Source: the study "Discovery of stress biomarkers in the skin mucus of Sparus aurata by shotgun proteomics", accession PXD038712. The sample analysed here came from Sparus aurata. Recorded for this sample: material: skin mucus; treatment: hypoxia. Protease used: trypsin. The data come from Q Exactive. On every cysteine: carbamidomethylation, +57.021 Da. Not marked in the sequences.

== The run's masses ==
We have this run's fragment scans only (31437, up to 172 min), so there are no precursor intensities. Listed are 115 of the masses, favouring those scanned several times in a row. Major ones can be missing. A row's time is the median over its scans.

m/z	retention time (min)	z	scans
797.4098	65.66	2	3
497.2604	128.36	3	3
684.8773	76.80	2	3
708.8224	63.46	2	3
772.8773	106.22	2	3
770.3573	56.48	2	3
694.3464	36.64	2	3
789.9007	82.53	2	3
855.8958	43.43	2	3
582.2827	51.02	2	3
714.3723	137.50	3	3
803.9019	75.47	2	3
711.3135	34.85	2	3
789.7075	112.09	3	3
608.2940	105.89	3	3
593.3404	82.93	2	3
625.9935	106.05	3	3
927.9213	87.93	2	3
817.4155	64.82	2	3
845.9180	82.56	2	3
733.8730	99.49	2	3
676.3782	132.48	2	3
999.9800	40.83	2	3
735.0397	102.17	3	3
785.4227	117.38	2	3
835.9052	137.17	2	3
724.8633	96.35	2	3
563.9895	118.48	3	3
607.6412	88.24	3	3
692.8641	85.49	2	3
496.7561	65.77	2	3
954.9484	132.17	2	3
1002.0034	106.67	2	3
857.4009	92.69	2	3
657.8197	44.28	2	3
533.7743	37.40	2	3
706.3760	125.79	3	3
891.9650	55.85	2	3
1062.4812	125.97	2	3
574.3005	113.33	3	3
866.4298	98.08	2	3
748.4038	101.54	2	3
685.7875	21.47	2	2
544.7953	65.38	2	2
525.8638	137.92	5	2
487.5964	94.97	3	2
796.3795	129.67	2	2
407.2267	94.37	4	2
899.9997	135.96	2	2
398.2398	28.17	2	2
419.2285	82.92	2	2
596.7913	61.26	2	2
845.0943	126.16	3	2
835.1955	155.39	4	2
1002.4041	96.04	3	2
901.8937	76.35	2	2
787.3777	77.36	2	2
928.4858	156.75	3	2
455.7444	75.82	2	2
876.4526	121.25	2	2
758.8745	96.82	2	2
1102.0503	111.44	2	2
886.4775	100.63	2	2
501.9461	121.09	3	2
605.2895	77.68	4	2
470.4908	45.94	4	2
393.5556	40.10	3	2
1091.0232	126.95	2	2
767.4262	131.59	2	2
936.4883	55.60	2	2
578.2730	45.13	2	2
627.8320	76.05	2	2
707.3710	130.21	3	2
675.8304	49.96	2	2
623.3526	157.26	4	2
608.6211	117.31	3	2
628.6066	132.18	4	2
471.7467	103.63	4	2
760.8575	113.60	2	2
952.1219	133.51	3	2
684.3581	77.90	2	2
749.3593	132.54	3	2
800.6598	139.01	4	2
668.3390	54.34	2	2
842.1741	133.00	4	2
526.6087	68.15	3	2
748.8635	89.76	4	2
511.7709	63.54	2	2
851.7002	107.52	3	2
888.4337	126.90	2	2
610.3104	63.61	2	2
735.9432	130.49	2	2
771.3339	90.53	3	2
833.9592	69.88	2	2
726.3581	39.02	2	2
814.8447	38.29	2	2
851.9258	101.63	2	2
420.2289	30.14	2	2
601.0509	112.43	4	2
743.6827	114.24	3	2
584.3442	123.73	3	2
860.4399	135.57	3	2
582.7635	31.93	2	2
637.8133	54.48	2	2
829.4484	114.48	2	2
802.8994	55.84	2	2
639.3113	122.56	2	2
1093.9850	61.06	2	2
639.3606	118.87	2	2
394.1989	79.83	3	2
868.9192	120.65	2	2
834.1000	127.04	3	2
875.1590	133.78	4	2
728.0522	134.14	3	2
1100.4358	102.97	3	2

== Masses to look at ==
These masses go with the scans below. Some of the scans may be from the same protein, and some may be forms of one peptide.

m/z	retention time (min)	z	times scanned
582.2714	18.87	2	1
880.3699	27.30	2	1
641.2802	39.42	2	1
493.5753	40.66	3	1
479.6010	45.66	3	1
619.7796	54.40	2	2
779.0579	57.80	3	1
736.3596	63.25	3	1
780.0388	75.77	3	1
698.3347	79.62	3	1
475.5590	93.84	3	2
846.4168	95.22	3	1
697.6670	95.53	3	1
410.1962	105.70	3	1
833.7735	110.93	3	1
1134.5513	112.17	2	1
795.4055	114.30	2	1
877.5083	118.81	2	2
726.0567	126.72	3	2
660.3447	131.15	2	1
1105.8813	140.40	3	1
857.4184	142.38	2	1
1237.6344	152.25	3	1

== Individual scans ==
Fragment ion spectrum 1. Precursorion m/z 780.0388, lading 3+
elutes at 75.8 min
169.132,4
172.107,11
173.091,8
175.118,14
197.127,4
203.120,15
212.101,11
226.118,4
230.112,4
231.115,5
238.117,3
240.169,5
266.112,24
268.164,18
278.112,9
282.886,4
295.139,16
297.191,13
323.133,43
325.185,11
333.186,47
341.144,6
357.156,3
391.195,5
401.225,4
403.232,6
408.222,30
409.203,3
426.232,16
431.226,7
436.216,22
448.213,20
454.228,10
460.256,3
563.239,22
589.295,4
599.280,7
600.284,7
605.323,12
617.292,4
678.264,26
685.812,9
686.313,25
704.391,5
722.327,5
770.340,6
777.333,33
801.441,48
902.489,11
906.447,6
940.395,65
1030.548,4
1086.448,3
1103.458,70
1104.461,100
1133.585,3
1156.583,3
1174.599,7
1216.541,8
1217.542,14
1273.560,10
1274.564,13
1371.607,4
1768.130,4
Assignments:
175.118 y1
605.323 y5
704.391 y6
801.441 y7
401.225 y7++
902.489 y8
1030.548 y9
1174.599 y11
231.115 b2
1156.583 y11-H2O
357.156 b4-H2O
203.120 a2
Match: MVGSVTCEATQGSQTPVSETLR
Assignment confidence: 90%
Protein: a variant or close relative of Ig-like domain-containing protein (A0A671TI55)

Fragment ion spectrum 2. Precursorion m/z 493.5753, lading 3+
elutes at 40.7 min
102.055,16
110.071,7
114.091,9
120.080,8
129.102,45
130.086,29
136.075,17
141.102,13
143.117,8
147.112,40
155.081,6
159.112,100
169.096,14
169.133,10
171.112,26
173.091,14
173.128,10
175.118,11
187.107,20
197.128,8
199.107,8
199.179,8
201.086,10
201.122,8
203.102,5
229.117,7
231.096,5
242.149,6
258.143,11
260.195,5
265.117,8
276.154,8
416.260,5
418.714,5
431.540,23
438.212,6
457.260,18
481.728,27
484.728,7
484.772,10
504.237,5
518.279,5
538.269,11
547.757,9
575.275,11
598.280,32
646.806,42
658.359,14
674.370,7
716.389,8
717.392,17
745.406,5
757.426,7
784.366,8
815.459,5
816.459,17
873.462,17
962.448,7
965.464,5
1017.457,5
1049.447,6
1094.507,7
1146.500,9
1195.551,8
Assignments:
147.112 y1
276.154 y2
418.714 y7++
965.464 y8
1094.507 y9
547.757 y9++
1195.551 y10
598.280 y10++
646.806 y11++
431.540 y11+++
187.107 b2
129.102 y1-H2O
130.086 y1-NH3
258.143 y2-H2O
169.096 b2-H2O
159.112 a2
102.055 immonium E
120.080 immonium F
Match: SVPTEEARDFAEK
Assignment confidence: 99%
Protein: Ras-related protein Rab-25 (RAB25, A0A671W2J7)

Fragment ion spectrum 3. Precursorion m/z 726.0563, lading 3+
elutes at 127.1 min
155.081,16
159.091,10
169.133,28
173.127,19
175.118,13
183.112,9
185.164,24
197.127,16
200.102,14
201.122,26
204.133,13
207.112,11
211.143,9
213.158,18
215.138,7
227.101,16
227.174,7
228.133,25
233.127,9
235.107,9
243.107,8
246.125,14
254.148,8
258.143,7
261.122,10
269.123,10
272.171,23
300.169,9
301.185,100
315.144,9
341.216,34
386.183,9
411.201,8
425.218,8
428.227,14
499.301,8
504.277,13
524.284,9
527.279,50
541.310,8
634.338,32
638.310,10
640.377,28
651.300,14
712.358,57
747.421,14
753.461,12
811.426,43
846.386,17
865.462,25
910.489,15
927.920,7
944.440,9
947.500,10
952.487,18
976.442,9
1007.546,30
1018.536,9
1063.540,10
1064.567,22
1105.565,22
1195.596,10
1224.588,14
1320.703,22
Assignments:
204.133 y2
301.185 y3
527.279 y5
712.358 y7
811.426 y8
910.489 y9
1007.546 y10
504.277 y10++
1064.567 y11
1224.588 y12
213.158 b2
341.216 b3
640.377 b5
753.461 b6
638.310 y6-NH3
185.164 a2
155.081 int(GP)
169.133 int(PV-CO)
197.127 int(PV)
200.102 int(AQ)
227.101 int(PE)
227.174 int(II)
228.133 int(VQ)
254.148 int(GPV)
300.169 int(WI)
315.144 int(QW)
428.227 int(QWI)
541.310 int(QWII)
159.091 immonium W
Match: LVQWIIAQCGPVVGQPEPGK
Assignment confidence: 99%
Protein: Transgelin (TAGLN, A0A671X4V3)

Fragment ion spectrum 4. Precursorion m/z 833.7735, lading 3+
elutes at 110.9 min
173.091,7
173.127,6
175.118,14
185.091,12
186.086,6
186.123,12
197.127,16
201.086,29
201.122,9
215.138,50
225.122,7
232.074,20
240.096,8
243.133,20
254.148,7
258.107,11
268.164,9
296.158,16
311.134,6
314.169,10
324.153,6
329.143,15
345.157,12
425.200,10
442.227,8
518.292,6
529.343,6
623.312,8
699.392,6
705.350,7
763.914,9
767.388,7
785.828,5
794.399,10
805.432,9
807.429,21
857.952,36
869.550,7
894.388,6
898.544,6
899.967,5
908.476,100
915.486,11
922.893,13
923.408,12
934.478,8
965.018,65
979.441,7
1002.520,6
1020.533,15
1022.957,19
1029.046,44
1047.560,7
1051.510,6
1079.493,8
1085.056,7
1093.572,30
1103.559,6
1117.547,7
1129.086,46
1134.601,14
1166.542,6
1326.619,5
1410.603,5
Assignments:
175.118 y1
529.343 y4
869.550 y7
699.392 y11++
763.914 y12++
807.429 y13++
857.952 y14++
908.476 y15++
965.018 y16++
1029.046 y17++
1093.572 y18++
1129.086 y19++
243.133 b2
314.169 b3
899.967 y15-NH3++
1020.533 y17-NH3++
1085.056 y18-NH3++
225.122 b2-H2O
296.158 b3-H2O
425.200 b4-H2O
767.388 b7-H2O
215.138 a2
173.091 int(AE-CO)
201.086 int(AE)
240.096 int(EQ-H2O)
258.107 int(EQ)
311.134 int(AEQ-H2O)
329.143 int(AEQ)
442.227 int(LAEQ)
Match: ELAEQITTSEQERDLNIIQIR
Assignment confidence: 99%
Protein: Uncharacterized LOC115582431 (LOC115582431, A0A671USS1)

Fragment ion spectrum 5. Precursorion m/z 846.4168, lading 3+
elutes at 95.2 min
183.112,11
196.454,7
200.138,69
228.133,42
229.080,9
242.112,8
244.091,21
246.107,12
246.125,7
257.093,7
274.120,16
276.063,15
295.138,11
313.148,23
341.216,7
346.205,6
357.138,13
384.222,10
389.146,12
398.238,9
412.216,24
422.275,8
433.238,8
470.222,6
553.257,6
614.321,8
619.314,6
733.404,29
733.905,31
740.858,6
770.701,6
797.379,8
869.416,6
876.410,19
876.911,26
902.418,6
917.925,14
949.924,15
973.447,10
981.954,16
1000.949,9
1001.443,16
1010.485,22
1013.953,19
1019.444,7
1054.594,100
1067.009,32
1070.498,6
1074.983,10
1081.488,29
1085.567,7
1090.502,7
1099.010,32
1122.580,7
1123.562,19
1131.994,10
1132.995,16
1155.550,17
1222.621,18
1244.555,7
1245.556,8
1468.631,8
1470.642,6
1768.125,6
Assignments:
797.379 y16++
876.410 y18++
949.924 y19++
1013.953 y20++
1070.498 y21++
1099.010 y22++
1155.550 y23++
770.701 y23+++
228.133 b2
341.216 b3
398.238 b4
917.925 y19-CH4SO++
981.954 y20-CH4SO++
1067.009 y22-CH4SO++
1090.502 y22-NH3++
1122.580 b12-CH4SO
200.138 a2
876.911 y18++ iso1
Match: NIIGLQM(ox)GTNAGASQAGMTGYGRPR
Assignment confidence: 90%
Protein: Transgelin (TAGLN, A0A671X4V3)
Probable second peptide in the scan: LCDFGSSTTVSHYPDYSWSAQK (3+, m/z 846.04): b2 274.120, y3 346.205, b3 389.146, y4 433.238, y5 619.314, y9 1081.488, y10 1244.555, y12 1468.631

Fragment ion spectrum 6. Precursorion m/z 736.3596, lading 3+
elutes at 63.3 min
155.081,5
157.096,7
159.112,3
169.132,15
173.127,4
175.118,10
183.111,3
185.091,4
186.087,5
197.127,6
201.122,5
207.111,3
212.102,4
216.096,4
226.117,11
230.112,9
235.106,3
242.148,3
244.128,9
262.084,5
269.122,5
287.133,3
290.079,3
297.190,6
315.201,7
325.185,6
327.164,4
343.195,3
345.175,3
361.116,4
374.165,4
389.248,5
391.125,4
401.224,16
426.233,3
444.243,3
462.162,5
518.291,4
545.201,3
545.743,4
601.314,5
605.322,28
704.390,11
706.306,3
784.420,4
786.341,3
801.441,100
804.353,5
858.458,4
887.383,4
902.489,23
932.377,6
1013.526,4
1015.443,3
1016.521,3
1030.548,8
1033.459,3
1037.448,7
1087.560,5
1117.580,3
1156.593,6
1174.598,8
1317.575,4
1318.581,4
Compared with scan 1, this peptide measures about 131.04 Da lighter. The peaks in common include that scan's y1, y5, y6, y7, y7++, y8, y9 and y11.
Assignments:
175.118 y1
389.248 y3
518.291 y4
605.322 y5
704.390 y6
801.441 y7
401.224 y7++
902.489 y8
1030.548 y9
1117.580 y10
1174.598 y11
157.096 b2
244.128 b3
343.195 b4
444.243 b5
804.353 b8
1033.459 b10
784.420 y7-NH3
1013.526 y9-NH3
1156.593 y11-H2O
226.117 b3-H2O
325.185 b4-H2O
426.233 b5-H2O
786.341 b8-H2O
887.383 b9-H2O
1015.443 b10-H2O
315.201 a4
169.132 int(PV-CO)
173.127 int(VT-CO)
183.111 int(VT-H2O)
186.087 int(QG)
197.127 int(PV)
201.122 int(VT)
212.102 int(TQ-H2O)
216.096 int(SQ)
230.112 int(TQ)
262.084 int(TC)
269.122 int(TQG-H2O)
287.133 int(TQG)
290.079 int(CE)
327.164 int(QTP)
345.175 int(GSVT)
361.116 int(CEA)
374.165 int(TQGS)
391.125 int(TCE)
462.162 int(TCEA)
Match: VGSVTCEATQGSQTPVSETLR
Assignment confidence: 99%
Protein: Ig-like domain-containing protein (A0A671TI55)

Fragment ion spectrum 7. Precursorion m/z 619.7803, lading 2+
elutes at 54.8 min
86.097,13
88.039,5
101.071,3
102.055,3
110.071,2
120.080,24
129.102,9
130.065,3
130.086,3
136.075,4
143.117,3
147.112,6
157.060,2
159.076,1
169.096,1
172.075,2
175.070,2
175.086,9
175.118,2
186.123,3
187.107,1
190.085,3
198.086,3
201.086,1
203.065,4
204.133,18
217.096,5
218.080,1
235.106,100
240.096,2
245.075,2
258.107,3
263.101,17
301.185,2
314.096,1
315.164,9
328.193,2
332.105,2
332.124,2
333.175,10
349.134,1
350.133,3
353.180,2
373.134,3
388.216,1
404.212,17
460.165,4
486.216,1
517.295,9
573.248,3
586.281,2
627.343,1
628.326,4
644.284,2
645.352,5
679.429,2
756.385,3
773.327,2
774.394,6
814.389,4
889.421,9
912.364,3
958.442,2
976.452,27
Assignments:
147.112 y1
204.133 y2
333.175 y3
404.212 y4
517.295 y5
645.352 y6
774.394 y7
889.421 y8
976.452 y9
263.101 b2
350.133 b3
129.102 y1-H2O
130.086 y1-NH3
186.123 y2-H2O
187.107 y2-NH3
315.164 y3-H2O
627.343 y6-H2O
628.326 y6-NH3
756.385 y7-H2O
958.442 y9-H2O
332.124 b3-H2O
88.039 a1
235.106 a2
175.070 int(SD-CO)
201.086 int(AE)
203.065 int(SD)
240.096 int(EQ-H2O)
245.075 int(DE)
258.107 int(EQ)
314.096 int(SDE-H2O)
332.105 int(SDE)
373.134 int(DEQ)
460.165 int(SDEQ)
486.216 int(DEQL)
86.097 immonium L/I
101.071 immonium Q
102.055 immonium E
120.080 immonium F
Match: DFSDEQLAEGK
Assignment confidence: 99%
Protein: Transgelin (TAGLN, A0A671X4V3)

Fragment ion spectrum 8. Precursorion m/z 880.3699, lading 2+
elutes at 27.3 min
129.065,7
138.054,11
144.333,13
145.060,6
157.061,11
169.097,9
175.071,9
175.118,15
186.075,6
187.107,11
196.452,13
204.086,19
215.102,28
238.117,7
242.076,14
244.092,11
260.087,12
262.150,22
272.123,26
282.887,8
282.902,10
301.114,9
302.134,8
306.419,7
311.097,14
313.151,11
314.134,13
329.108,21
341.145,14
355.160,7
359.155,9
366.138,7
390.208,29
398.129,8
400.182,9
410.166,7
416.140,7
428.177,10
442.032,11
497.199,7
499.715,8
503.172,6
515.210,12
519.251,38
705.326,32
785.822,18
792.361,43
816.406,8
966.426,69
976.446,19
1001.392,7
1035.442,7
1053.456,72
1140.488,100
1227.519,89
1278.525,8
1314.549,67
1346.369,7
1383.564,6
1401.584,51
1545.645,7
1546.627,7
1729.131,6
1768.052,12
Assignments:
175.118 y1
262.150 y2
390.208 y3
519.251 y4
705.326 y5
792.361 y6
966.426 y8
1053.456 y9
1140.488 y10
1227.519 y11
1314.549 y12
1401.584 y13
1545.645 y15
215.102 b2
272.123 b3
359.155 b4
1035.442 y9-H2O
1383.564 y13-H2O
341.145 b4-H2O
428.177 b5-H2O
515.210 b6-H2O
187.107 a2
145.060 int(GS)
157.061 int(SS-H2O)
175.071 int(SS)
242.076 int(DGS-H2O)
260.087 int(DGS)
Match: VDGSSSSSSSSSWEQSR
Assignment confidence: 99%
Protein: a variant or close relative of Ig-like domain-containing protein (A0A671TI55)

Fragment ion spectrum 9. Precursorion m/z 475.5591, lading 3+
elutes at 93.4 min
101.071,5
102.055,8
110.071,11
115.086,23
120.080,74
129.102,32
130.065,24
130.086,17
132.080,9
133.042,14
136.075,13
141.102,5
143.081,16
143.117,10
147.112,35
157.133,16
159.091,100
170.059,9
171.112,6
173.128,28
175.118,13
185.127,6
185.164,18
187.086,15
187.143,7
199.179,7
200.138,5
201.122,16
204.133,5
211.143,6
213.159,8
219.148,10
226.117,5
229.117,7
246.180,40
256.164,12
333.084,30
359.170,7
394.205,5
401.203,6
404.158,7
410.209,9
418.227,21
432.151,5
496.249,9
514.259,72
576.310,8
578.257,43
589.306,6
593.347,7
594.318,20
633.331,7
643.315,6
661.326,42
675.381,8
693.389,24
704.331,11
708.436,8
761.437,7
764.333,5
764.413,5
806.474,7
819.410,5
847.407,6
Assignments:
147.112 y1
246.180 y2
418.227 y4
578.257 y5
764.333 y6
514.259 b4
661.326 b5
847.407 b6
129.102 y1-H2O
130.086 y1-NH3
401.203 y4-NH3
496.249 b4-H2O
643.315 b5-H2O
102.055 a1
633.331 a5
819.410 a6
201.122 int(LD-CO)
229.117 int(LD)
333.084 int(CGD)
432.151 int(CGDV)
120.080 immonium F
133.042 immonium C(cam)
159.091 immonium W
Match: ERLDFWCGDVK
Assignment confidence: 99%
Protein: 26S proteasome non-ATPase regulatory subunit 13 (PSMD13, A0A671WLZ0)

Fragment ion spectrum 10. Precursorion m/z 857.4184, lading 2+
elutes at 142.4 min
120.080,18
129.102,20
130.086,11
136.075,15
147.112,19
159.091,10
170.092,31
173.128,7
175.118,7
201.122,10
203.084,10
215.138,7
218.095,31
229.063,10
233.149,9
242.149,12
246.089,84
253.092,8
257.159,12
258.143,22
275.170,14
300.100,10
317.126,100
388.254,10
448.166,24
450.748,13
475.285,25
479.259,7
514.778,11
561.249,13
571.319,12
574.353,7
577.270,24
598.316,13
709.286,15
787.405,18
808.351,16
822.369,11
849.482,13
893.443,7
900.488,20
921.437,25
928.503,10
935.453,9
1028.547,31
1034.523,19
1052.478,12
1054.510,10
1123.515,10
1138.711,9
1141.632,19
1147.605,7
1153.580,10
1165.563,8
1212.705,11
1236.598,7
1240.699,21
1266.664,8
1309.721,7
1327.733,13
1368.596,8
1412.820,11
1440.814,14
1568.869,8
Assignments:
233.149 y2
598.316 y5
1054.510 y9
1153.580 y10
1266.664 y11
246.089 b2
317.126 b3
448.166 b4
561.249 b5
1368.596 b12
215.138 y2-H2O
229.063 b2-NH3
300.100 b3-NH3
218.095 a2
479.259 int(HDIL)
Match: NMAMLVEQQAHDILT
Assignment confidence: 99%
Protein: 26S proteasome non-ATPase regulatory subunit 13 (PSMD13, A0A671WLZ0)

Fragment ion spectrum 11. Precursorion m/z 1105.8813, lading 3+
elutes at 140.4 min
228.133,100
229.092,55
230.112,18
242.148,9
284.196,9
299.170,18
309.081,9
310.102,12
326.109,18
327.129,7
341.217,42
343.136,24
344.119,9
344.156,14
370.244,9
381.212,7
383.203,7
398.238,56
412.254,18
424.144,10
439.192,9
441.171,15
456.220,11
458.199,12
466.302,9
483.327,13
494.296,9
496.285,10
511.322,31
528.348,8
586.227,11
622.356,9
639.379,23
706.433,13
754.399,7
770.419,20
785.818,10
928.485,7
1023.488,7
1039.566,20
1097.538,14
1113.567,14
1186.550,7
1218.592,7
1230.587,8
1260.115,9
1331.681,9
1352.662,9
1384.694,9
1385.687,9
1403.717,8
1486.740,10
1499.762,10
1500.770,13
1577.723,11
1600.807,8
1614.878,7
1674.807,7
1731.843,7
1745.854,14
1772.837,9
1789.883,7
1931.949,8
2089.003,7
Assignments:
230.112 y2
344.156 y3
458.199 y4
1499.762 y13
1600.807 y14
1731.843 y15
228.133 b2
341.217 b3
398.238 b4
511.322 b5
639.379 b6
770.419 b7
928.485 b9
1113.567 b11
1486.740 b29++
327.129 y3-NH3
441.171 y4-NH3
381.212 b4-NH3
494.296 b5-NH3
622.356 b6-NH3
370.244 a4
483.327 a5
229.092 int(NN)
242.148 int(LQ)
284.196 int(IIG)
299.170 int(GLQ)
343.136 int(NNN)
383.203 int(PR(cit)Q)
412.254 int(IGLQ)
456.220 int(INNN)
496.285 int(PR(cit)QI)
1500.770 y13 iso1
Match: NIIGLQMGTNAGASQAGMTGYGRPR(cit)QIINNNP
Assignment confidence: 30%
Not ruled out: NIIGLQMGTNAGASQAGMTGYGR(cit)PRQIINNNP (prob. 5%)
These differ only in where the modification sits.
Protein: Transgelin (TAGLN, A0A671X4V3), if the peptide is right

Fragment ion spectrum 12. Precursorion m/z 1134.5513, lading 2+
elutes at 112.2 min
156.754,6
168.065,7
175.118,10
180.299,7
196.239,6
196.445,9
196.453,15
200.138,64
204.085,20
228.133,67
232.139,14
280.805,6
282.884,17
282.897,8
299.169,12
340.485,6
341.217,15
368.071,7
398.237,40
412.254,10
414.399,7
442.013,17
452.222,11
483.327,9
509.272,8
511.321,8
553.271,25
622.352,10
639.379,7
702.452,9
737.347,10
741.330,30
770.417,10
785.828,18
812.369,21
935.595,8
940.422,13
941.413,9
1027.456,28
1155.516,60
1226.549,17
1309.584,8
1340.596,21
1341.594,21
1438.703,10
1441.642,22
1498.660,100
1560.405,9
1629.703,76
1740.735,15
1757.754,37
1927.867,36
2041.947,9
Compared with scan 5, the neutral mass is about 269.14 Da lighter. The peaks in common include scan 5's b2, b3 and b4.
Assignments:
175.118 y1
232.139 y2
452.222 y4
553.271 y5
741.330 y7
812.369 y8
940.422 y9
1027.456 y10
1155.516 y12
1226.549 y13
1340.596 y14
1441.642 y15
1498.660 y16
1629.703 y17
1757.754 y18
1927.867 y20
228.133 b2
341.217 b3
398.237 b4
511.321 b5
639.379 b6
770.417 b7
1740.735 y18-NH3
622.352 b6-NH3
1438.703 b15-H2O
200.138 a2
483.327 a5
299.169 int(GLQ)
412.254 int(IGLQ)
1341.594 y14 iso1
Match: NIIGLQMGTNAGASQAGMTGYGR
Assignment confidence: 99%
Protein: Transgelin (TAGLN, A0A671X4V3)

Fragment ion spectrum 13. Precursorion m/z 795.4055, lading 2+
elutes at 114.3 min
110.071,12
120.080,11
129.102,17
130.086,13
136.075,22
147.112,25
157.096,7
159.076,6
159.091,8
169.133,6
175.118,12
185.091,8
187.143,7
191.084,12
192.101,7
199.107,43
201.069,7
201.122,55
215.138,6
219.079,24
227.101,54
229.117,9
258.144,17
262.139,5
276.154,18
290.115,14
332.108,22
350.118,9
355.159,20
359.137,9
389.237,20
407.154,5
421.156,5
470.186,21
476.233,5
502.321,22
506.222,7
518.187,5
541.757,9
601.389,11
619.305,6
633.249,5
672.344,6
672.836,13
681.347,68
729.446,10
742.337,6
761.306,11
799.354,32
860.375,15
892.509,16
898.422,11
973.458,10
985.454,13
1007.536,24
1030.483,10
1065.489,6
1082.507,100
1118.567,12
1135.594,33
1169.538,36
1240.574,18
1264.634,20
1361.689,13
Assignments:
147.112 y1
276.154 y2
389.237 y3
502.321 y4
601.389 y5
729.446 y6
892.509 y7
1007.536 y8
1135.594 y9
1264.634 y10
1361.689 y11
681.347 y11++
229.117 b2
129.102 y1-H2O
130.086 y1-NH3
258.144 y2-H2O
1118.567 y9-NH3
672.344 y11-H2O++
672.836 y11-NH3++
201.122 a2
355.159 int(PEQ)
407.154 int(QDY)
470.186 int(PEQD)
506.222 int(DYQV)
633.249 int(PEQDY)
761.306 int(PEQDYQ)
136.075 immonium Y
Match: DLPEQDYQVLLEK
Assignment confidence: 99%
Protein: Uncharacterized LOC115582431 (LOC115582431, A0A671USS1)

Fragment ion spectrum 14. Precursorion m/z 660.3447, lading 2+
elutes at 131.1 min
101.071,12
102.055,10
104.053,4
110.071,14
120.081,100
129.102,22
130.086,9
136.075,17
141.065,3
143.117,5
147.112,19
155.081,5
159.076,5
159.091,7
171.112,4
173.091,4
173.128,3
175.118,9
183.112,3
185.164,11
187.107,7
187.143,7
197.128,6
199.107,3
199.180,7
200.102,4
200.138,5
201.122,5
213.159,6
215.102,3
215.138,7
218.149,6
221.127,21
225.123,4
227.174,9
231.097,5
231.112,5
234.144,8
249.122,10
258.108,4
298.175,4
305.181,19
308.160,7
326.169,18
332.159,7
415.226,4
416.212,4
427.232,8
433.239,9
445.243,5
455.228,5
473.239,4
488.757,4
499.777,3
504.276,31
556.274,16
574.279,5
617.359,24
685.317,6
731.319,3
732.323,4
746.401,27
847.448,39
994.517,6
Assignments:
147.112 y1
218.149 y2
305.181 y3
433.239 y4
504.276 y5
617.359 y6
746.401 y7
847.448 y8
994.517 y9
225.123 b2
326.169 b3
473.239 b4
574.279 b5
129.102 y1-H2O
130.086 y1-NH3
200.138 y2-H2O
201.122 y2-NH3
415.226 y4-H2O
416.212 y4-NH3
488.757 y9-H2O++
308.160 b3-H2O
455.228 b4-H2O
556.274 b5-H2O
685.317 b6-H2O
197.128 a2
298.175 a3
445.243 a4
141.065 int(SA-H2O)
159.076 int(SA)
187.143 int(LT-CO)
200.102 int(AQ)
215.138 int(LT)
221.127 int(TF-CO)
231.097 int(TE)
231.112 int(TF-H2O)
249.122 int(TF)
101.071 immonium Q
102.055 immonium E
120.081 immonium F
Match: (pyro)-QLTFTEIAQSAK
Assignment confidence: 99%
Protein: 26S proteasome non-ATPase regulatory subunit 13 (PSMD13, A0A671WLZ0)

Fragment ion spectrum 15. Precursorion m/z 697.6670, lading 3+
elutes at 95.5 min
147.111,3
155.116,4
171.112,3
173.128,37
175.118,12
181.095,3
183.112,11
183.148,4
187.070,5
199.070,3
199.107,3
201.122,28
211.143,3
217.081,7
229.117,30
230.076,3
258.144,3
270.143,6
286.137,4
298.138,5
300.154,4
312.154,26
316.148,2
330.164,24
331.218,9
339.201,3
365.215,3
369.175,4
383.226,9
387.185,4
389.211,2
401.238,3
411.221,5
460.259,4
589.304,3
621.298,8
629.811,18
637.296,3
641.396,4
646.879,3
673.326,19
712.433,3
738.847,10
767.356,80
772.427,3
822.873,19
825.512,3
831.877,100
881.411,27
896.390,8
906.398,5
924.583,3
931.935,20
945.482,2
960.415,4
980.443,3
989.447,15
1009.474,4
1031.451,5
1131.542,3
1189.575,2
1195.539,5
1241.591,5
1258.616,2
Assignments:
175.118 y1
331.218 y2
460.259 y3
589.304 y4
1258.616 y10
629.811 y10++
673.326 y11++
738.847 y12++
767.356 y13++
831.877 y14++
881.411 y15++
931.935 y16++
989.447 y17++
229.117 b2
330.164 b3
960.415 y7-NH3
1031.451 y8-NH3
1241.591 y10-NH3
621.298 y10-NH3++
822.873 y14-H2O++
980.443 y17-H2O++
312.154 b3-H2O
411.221 b4-H2O
201.122 a2
183.148 int(PL-CO)
187.070 int(EG)
199.070 int(DT-H2O)
211.143 int(PL)
217.081 int(DT)
286.137 int(VEG)
298.138 int(DTV-H2O)
316.148 int(DTV)
387.185 int(TVEG)
Match: LDTVEGMSPLAQMEEERR
Assignment confidence: 99%
Protein: Septin (SEPTIN7, A0A671WQN1)

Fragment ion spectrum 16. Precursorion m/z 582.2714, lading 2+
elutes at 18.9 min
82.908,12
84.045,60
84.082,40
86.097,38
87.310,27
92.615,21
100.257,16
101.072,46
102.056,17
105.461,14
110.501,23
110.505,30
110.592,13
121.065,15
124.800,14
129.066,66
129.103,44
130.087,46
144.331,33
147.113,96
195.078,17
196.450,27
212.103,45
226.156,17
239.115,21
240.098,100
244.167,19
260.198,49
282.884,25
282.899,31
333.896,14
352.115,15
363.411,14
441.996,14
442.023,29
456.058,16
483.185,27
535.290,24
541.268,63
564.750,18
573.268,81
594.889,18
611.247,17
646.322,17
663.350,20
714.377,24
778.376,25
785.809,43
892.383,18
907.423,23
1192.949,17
Assignments:
147.113 y1
260.198 y2
535.290 y4
663.350 y5
778.376 y6
907.423 y7
129.103 y1-H2O
130.087 y1-NH3
646.322 y5-NH3
714.377 y6-CH4SO
239.115 b2-H2O
240.098 b2-NH3
483.185 b4-H2O
611.247 b5-H2O
101.072 a1
573.268 p-H2O++
84.045 immonium E-H2O
84.082 immonium K-NH3
86.097 immonium L/I
102.056 immonium E
Match: QQEDQM(ox)QLK
Assignment confidence: 99%
Protein: Uncharacterized LOC115582431 (LOC115582431, A0A671USS1)

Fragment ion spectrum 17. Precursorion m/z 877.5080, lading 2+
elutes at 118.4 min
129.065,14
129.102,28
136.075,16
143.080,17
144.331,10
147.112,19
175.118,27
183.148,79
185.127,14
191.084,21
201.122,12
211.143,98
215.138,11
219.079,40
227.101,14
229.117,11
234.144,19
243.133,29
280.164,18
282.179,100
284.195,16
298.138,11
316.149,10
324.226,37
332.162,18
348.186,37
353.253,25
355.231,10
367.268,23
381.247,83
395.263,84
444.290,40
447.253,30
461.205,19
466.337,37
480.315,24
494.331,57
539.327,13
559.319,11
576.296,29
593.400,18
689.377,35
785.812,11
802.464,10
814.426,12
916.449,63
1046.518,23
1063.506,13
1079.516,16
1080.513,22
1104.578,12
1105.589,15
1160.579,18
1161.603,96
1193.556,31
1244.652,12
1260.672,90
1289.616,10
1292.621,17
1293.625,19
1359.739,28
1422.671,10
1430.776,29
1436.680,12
Assignments:
147.112 y1
234.144 y2
348.186 y3
447.253 y4
576.296 y5
689.377 y6
802.464 y7
1104.578 y10
1161.603 y11
1260.672 y12
1359.739 y13
1430.776 y14
211.143 b2
324.226 b3
395.263 b4
494.331 b5
593.400 b6
129.102 y1-H2O
183.148 a2
367.268 a4
466.337 a5
185.127 int(LA)
201.122 int(EV-CO)
215.138 int(TI)
229.117 int(EV)
243.133 int(IE)
282.179 int(PLA)
284.195 int(LAV)
381.247 int(PLAV)
480.315 int(PLAVV)
1105.589 y10 iso1
Match: LPLAVVGSNTIIEVNSK
Assignment confidence: 99%
Protein: Septin (SEPTIN7, A0A671WQN1)

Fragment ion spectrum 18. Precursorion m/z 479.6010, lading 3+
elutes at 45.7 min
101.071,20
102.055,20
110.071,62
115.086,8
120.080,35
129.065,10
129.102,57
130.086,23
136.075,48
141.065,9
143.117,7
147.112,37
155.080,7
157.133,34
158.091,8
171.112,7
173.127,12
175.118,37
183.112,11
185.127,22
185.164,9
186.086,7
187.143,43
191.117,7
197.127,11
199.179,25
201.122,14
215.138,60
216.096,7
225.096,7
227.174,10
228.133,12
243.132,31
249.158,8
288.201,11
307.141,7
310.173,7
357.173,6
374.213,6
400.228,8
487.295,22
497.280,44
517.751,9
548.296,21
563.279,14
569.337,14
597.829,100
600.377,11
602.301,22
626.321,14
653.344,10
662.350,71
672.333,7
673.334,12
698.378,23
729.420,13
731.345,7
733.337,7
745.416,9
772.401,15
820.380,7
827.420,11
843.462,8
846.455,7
Assignments:
175.118 y1
400.228 y3
497.280 y4
626.321 y5
548.296 y9++
597.829 y10++
662.350 y11++
243.132 b2
158.091 y1-NH3
653.344 y11-H2O++
215.138 a2
101.071 immonium Q
102.055 immonium E
Match: LEVVRVDEPPQR
Assignment confidence: 99%
Protein: Electron transfer flavoprotein subunit beta (ETFB, A0A671Y1S7)

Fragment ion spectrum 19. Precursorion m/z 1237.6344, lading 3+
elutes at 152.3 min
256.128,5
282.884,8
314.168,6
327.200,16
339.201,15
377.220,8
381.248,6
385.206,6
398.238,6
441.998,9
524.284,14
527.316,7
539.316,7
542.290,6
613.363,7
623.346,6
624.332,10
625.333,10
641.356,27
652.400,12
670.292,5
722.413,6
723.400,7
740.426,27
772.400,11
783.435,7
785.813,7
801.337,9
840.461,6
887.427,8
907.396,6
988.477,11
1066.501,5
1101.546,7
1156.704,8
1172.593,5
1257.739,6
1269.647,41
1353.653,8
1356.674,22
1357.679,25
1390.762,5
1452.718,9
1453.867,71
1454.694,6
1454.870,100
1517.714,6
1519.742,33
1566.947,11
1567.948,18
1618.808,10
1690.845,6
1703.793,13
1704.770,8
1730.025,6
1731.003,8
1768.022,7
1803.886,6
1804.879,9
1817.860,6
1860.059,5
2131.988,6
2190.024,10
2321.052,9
Assignments:
377.220 y3
524.284 y4
625.333 y5
772.400 y6
887.427 y7
988.477 y8
1101.546 y9
1172.593 y10
1269.647 y11
1356.674 y12
1519.742 y13
1618.808 y14
1803.886 y17
2131.988 y20
1066.501 y20++
327.200 b3
398.238 b4
542.290 b6
641.356 b7
740.426 b8
623.346 b7-H2O
624.332 b7-NH3
722.413 b8-H2O
723.400 b8-NH3
613.363 a7
256.128 int(SPA)
339.201 int(PQI)
539.316 int(PQISL)
652.400 int(PQISLI)
1357.679 y12 iso1
1804.879 y17 iso1
Match: NVLASGVVPQISLIMGPCAGGAVYSPALTDFTFMVK
Assignment confidence: 99%
Protein: Propionyl-CoA carboxylase beta chain, mitochondrial (PCCB, A0A671WPX5)
Probable second peptide in the scan: AELATEEYLPVTPILEGFVILR (2+, m/z 1237.19): b3 314.168, b4 385.206, b8 907.396, y10 1156.704, y13 1453.867, y14 1566.947

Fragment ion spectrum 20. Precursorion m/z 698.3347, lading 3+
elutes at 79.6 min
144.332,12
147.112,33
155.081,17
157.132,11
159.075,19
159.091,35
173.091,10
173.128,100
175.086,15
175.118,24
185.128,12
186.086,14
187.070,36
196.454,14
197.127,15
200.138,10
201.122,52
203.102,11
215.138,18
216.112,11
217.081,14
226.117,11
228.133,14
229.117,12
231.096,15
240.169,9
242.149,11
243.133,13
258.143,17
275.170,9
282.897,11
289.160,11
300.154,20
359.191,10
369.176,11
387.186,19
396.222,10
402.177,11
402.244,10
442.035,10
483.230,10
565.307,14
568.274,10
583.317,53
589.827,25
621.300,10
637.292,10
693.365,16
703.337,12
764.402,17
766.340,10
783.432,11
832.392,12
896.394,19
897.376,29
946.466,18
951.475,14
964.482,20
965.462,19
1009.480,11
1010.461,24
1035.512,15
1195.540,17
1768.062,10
Assignments:
175.118 y1
289.160 y2
402.244 y3
565.307 y4
693.365 y5
764.402 y6
964.482 y8
1035.512 y9
231.096 b2
946.466 y8-H2O
203.102 a2
Match: TELEAGQGSNAAEAAQYLNR
Assignment confidence: 90%
Protein: Castor zinc finger 1 (CASZ1, A0A671V1V6)

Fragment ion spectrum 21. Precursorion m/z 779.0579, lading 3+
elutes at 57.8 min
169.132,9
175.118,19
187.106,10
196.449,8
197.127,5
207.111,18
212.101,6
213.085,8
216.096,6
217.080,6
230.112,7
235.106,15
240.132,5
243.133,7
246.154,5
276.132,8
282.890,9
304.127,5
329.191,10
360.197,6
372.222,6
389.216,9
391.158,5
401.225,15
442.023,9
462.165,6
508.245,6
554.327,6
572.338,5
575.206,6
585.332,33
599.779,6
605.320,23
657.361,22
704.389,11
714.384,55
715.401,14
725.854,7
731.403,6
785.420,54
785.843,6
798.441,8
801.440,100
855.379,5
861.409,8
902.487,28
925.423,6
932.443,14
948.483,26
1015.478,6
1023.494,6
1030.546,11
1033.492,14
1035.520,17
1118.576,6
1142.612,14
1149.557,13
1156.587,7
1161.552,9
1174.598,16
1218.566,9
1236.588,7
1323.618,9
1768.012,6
Against scan 6, the neutral mass is about 128.09 Da heavier. Shared peaks include that scan's y1, y5, y6, y7, y7++, y8, y9 and y11. Moved by the same mass: scan 6's b3 to 372.222 (b4 here), b5 to 572.338 (b6 here), b8 to 932.443 (b9 here), b10 to 1161.552 (b11 here).
Assignments:
175.118 y1
605.320 y5
704.389 y6
801.440 y7
401.225 y7++
902.487 y8
1030.546 y9
1174.598 y11
372.222 b4
572.338 b6
861.409 b8
932.443 b9
1033.492 b10
1161.552 b11
1218.566 b12
1156.587 y11-H2O
554.327 b6-H2O
1015.478 b10-H2O
508.245 b10-H2O++
462.165 int(TCEA)
Match: KVGSVTCEATQGSQTPVSETLR
Assignment confidence: 99%
Protein: Ig-like domain-containing protein (A0A671TI55)
Probable second peptide in the scan: SFSSNSYAGPSINAR (2+, m/z 779.37): b2 235.106, y2 246.154, y3 360.197, y6 657.361, y7 714.384, y8 785.420, y9 948.483, y10 1035.520, y11 1149.557, y12 1236.588, y13 1323.618

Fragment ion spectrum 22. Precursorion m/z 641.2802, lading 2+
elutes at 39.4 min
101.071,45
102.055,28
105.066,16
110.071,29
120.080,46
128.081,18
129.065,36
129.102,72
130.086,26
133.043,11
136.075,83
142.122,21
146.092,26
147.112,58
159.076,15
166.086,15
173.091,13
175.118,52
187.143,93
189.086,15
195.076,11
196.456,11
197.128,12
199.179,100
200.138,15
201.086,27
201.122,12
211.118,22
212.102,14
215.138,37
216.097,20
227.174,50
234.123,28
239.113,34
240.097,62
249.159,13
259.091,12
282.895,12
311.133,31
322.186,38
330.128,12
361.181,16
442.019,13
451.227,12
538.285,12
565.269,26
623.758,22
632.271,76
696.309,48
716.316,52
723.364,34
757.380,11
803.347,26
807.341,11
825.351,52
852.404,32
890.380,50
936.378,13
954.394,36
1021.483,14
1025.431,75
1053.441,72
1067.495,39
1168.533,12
Assignments:
175.118 y1
322.186 y2
451.227 y3
565.269 y4
696.309 y5
825.351 y6
954.394 y7
1025.431 y8
807.341 y6-H2O
936.378 y7-H2O
239.113 b2-H2O
240.097 b2-NH3
311.133 b3-NH3
101.071 a1
632.271 p-H2O++
330.128 int(AEE)
102.055 immonium E
120.080 immonium F
Match: QQAEEMNEFR
Assignment confidence: 99%
Protein: Uncharacterized LOC115582431 (LOC115582431, A0A671USS1)
Probable second peptide in the scan: ILYSSPEEGER (2+, m/z 640.31): b2 227.174, y3 361.181, y6 716.316, y7 803.347, y8 890.380, y9 1053.441

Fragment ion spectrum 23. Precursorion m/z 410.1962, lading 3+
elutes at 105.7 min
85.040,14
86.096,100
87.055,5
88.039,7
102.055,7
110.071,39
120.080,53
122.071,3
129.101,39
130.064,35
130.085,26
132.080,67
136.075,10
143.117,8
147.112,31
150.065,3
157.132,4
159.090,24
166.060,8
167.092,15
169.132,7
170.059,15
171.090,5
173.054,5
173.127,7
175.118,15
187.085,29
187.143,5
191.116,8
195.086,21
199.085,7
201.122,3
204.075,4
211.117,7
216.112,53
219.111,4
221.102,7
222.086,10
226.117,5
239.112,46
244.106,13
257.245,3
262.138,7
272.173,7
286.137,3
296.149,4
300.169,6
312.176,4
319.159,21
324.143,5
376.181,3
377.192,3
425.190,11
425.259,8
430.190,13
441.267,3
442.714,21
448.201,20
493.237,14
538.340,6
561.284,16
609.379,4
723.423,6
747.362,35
Assignments:
147.112 y1
262.138 y2
319.159 y3
448.201 y4
561.284 y5
747.362 y6
442.714 y7++
493.237 y8++
244.106 b2
129.101 y1-H2O
130.085 y1-NH3
430.190 y4-H2O
216.112 a2
173.054 int(GD)
211.117 int(TH-CO)
221.102 int(TH-H2O)
239.112 int(TH)
272.173 int(WL-CO)
296.149 int(HW-CO)
300.169 int(WL)
324.143 int(HW)
425.190 int(WTH)
86.096 immonium L/I
88.039 immonium D
102.055 immonium E
110.071 immonium H
159.090 immonium W
Match: GWTHWLEGDK
Assignment confidence: 99%
Protein: Cellular retinoic acid-binding protein 1 (rbp5, A0A671WK85)

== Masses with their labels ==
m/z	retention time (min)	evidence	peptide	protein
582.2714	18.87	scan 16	QQEDQM(ox)QLK	Uncharacterized LOC115582431 (A0A671USS1)
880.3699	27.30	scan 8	VDGSSSSSSSSSWEQSR	a variant or close relative of Ig-like domain-containing protein (A0A671TI55)
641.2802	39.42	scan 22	QQAEEMNEFR	Uncharacterized LOC115582431 (A0A671USS1)
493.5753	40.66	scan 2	SVPTEEARDFAEK	RAB25
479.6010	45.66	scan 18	LEVVRVDEPPQR	ETFB
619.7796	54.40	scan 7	DFSDEQLAEGK	TAGLN
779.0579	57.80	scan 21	KVGSVTCEATQGSQTPVSETLR	Ig-like domain-containing protein (A0A671TI55)
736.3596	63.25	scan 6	VGSVTCEATQGSQTPVSETLR	Ig-like domain-containing protein (A0A671TI55)
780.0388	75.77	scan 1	MVGSVTCEATQGSQTPVSETLR	a variant or close relative of Ig-like domain-containing protein (A0A671TI55)
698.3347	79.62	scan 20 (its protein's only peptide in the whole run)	TELEAGQGSNAAEAAQYLNR	CASZ1 (rests on one peptide)
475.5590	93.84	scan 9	ERLDFWCGDVK	PSMD13
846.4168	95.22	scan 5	NIIGLQM(ox)GTNAGASQAGMTGYGRPR	TAGLN
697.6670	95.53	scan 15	LDTVEGMSPLAQMEEERR	SEPTIN7
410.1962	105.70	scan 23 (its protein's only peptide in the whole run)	GWTHWLEGDK	rbp5 (rests on one peptide)
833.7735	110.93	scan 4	ELAEQITTSEQERDLNIIQIR	Uncharacterized LOC115582431 (A0A671USS1)
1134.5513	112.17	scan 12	NIIGLQMGTNAGASQAGMTGYGR	TAGLN
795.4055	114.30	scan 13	DLPEQDYQVLLEK	Uncharacterized LOC115582431 (A0A671USS1)
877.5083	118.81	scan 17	LPLAVVGSNTIIEVNSK	SEPTIN7
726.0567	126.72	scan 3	LVQWIIAQCGPVVGQPEPGK	TAGLN
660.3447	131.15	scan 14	(pyro)-QLTFTEIAQSAK	PSMD13
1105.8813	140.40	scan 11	NIIGLQMGTNAGASQAGMTGYGRPR(cit)QIINNNP (only a guess)	TAGLN, if the peptide is right
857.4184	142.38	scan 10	NMAMLVEQQAHDILT	PSMD13
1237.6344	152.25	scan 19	NVLASGVVPQISLIMGPCAGGAVYSPALTDFTFMVK	PCCB

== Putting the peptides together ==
- Scans 1, 6, 8 and 21: 4 peptides of Ig-like domain-containing protein (A0A671TI55) or of its close relatives.
- Scans 3, 5, 7 and 12: 4 peptides of Transgelin (TAGLN, A0A671X4V3). These scans cover residues 40-59 and 170-205 of its 212 residues. Scan 11 may belong here too.
- Scans 4, 13, 16 and 22: 4 peptides of Uncharacterized LOC115582431 (LOC115582431, A0A671USS1). These scans cover residues 158-170, 488-508, 558-566 and 621-630 of its 734 residues.
- Scans 9, 10 and 14: 3 peptides of 26S proteasome non-ATPase regulatory subunit 13 (PSMD13, A0A671WLZ0). These scans cover residues 308-319 and 369-394 of its 394 residues.
- Scans 15 and 17: 2 peptides of Septin (SEPTIN7, A0A671WQN1). These scans cover residues 229-245 and 320-337 of its 431 residues.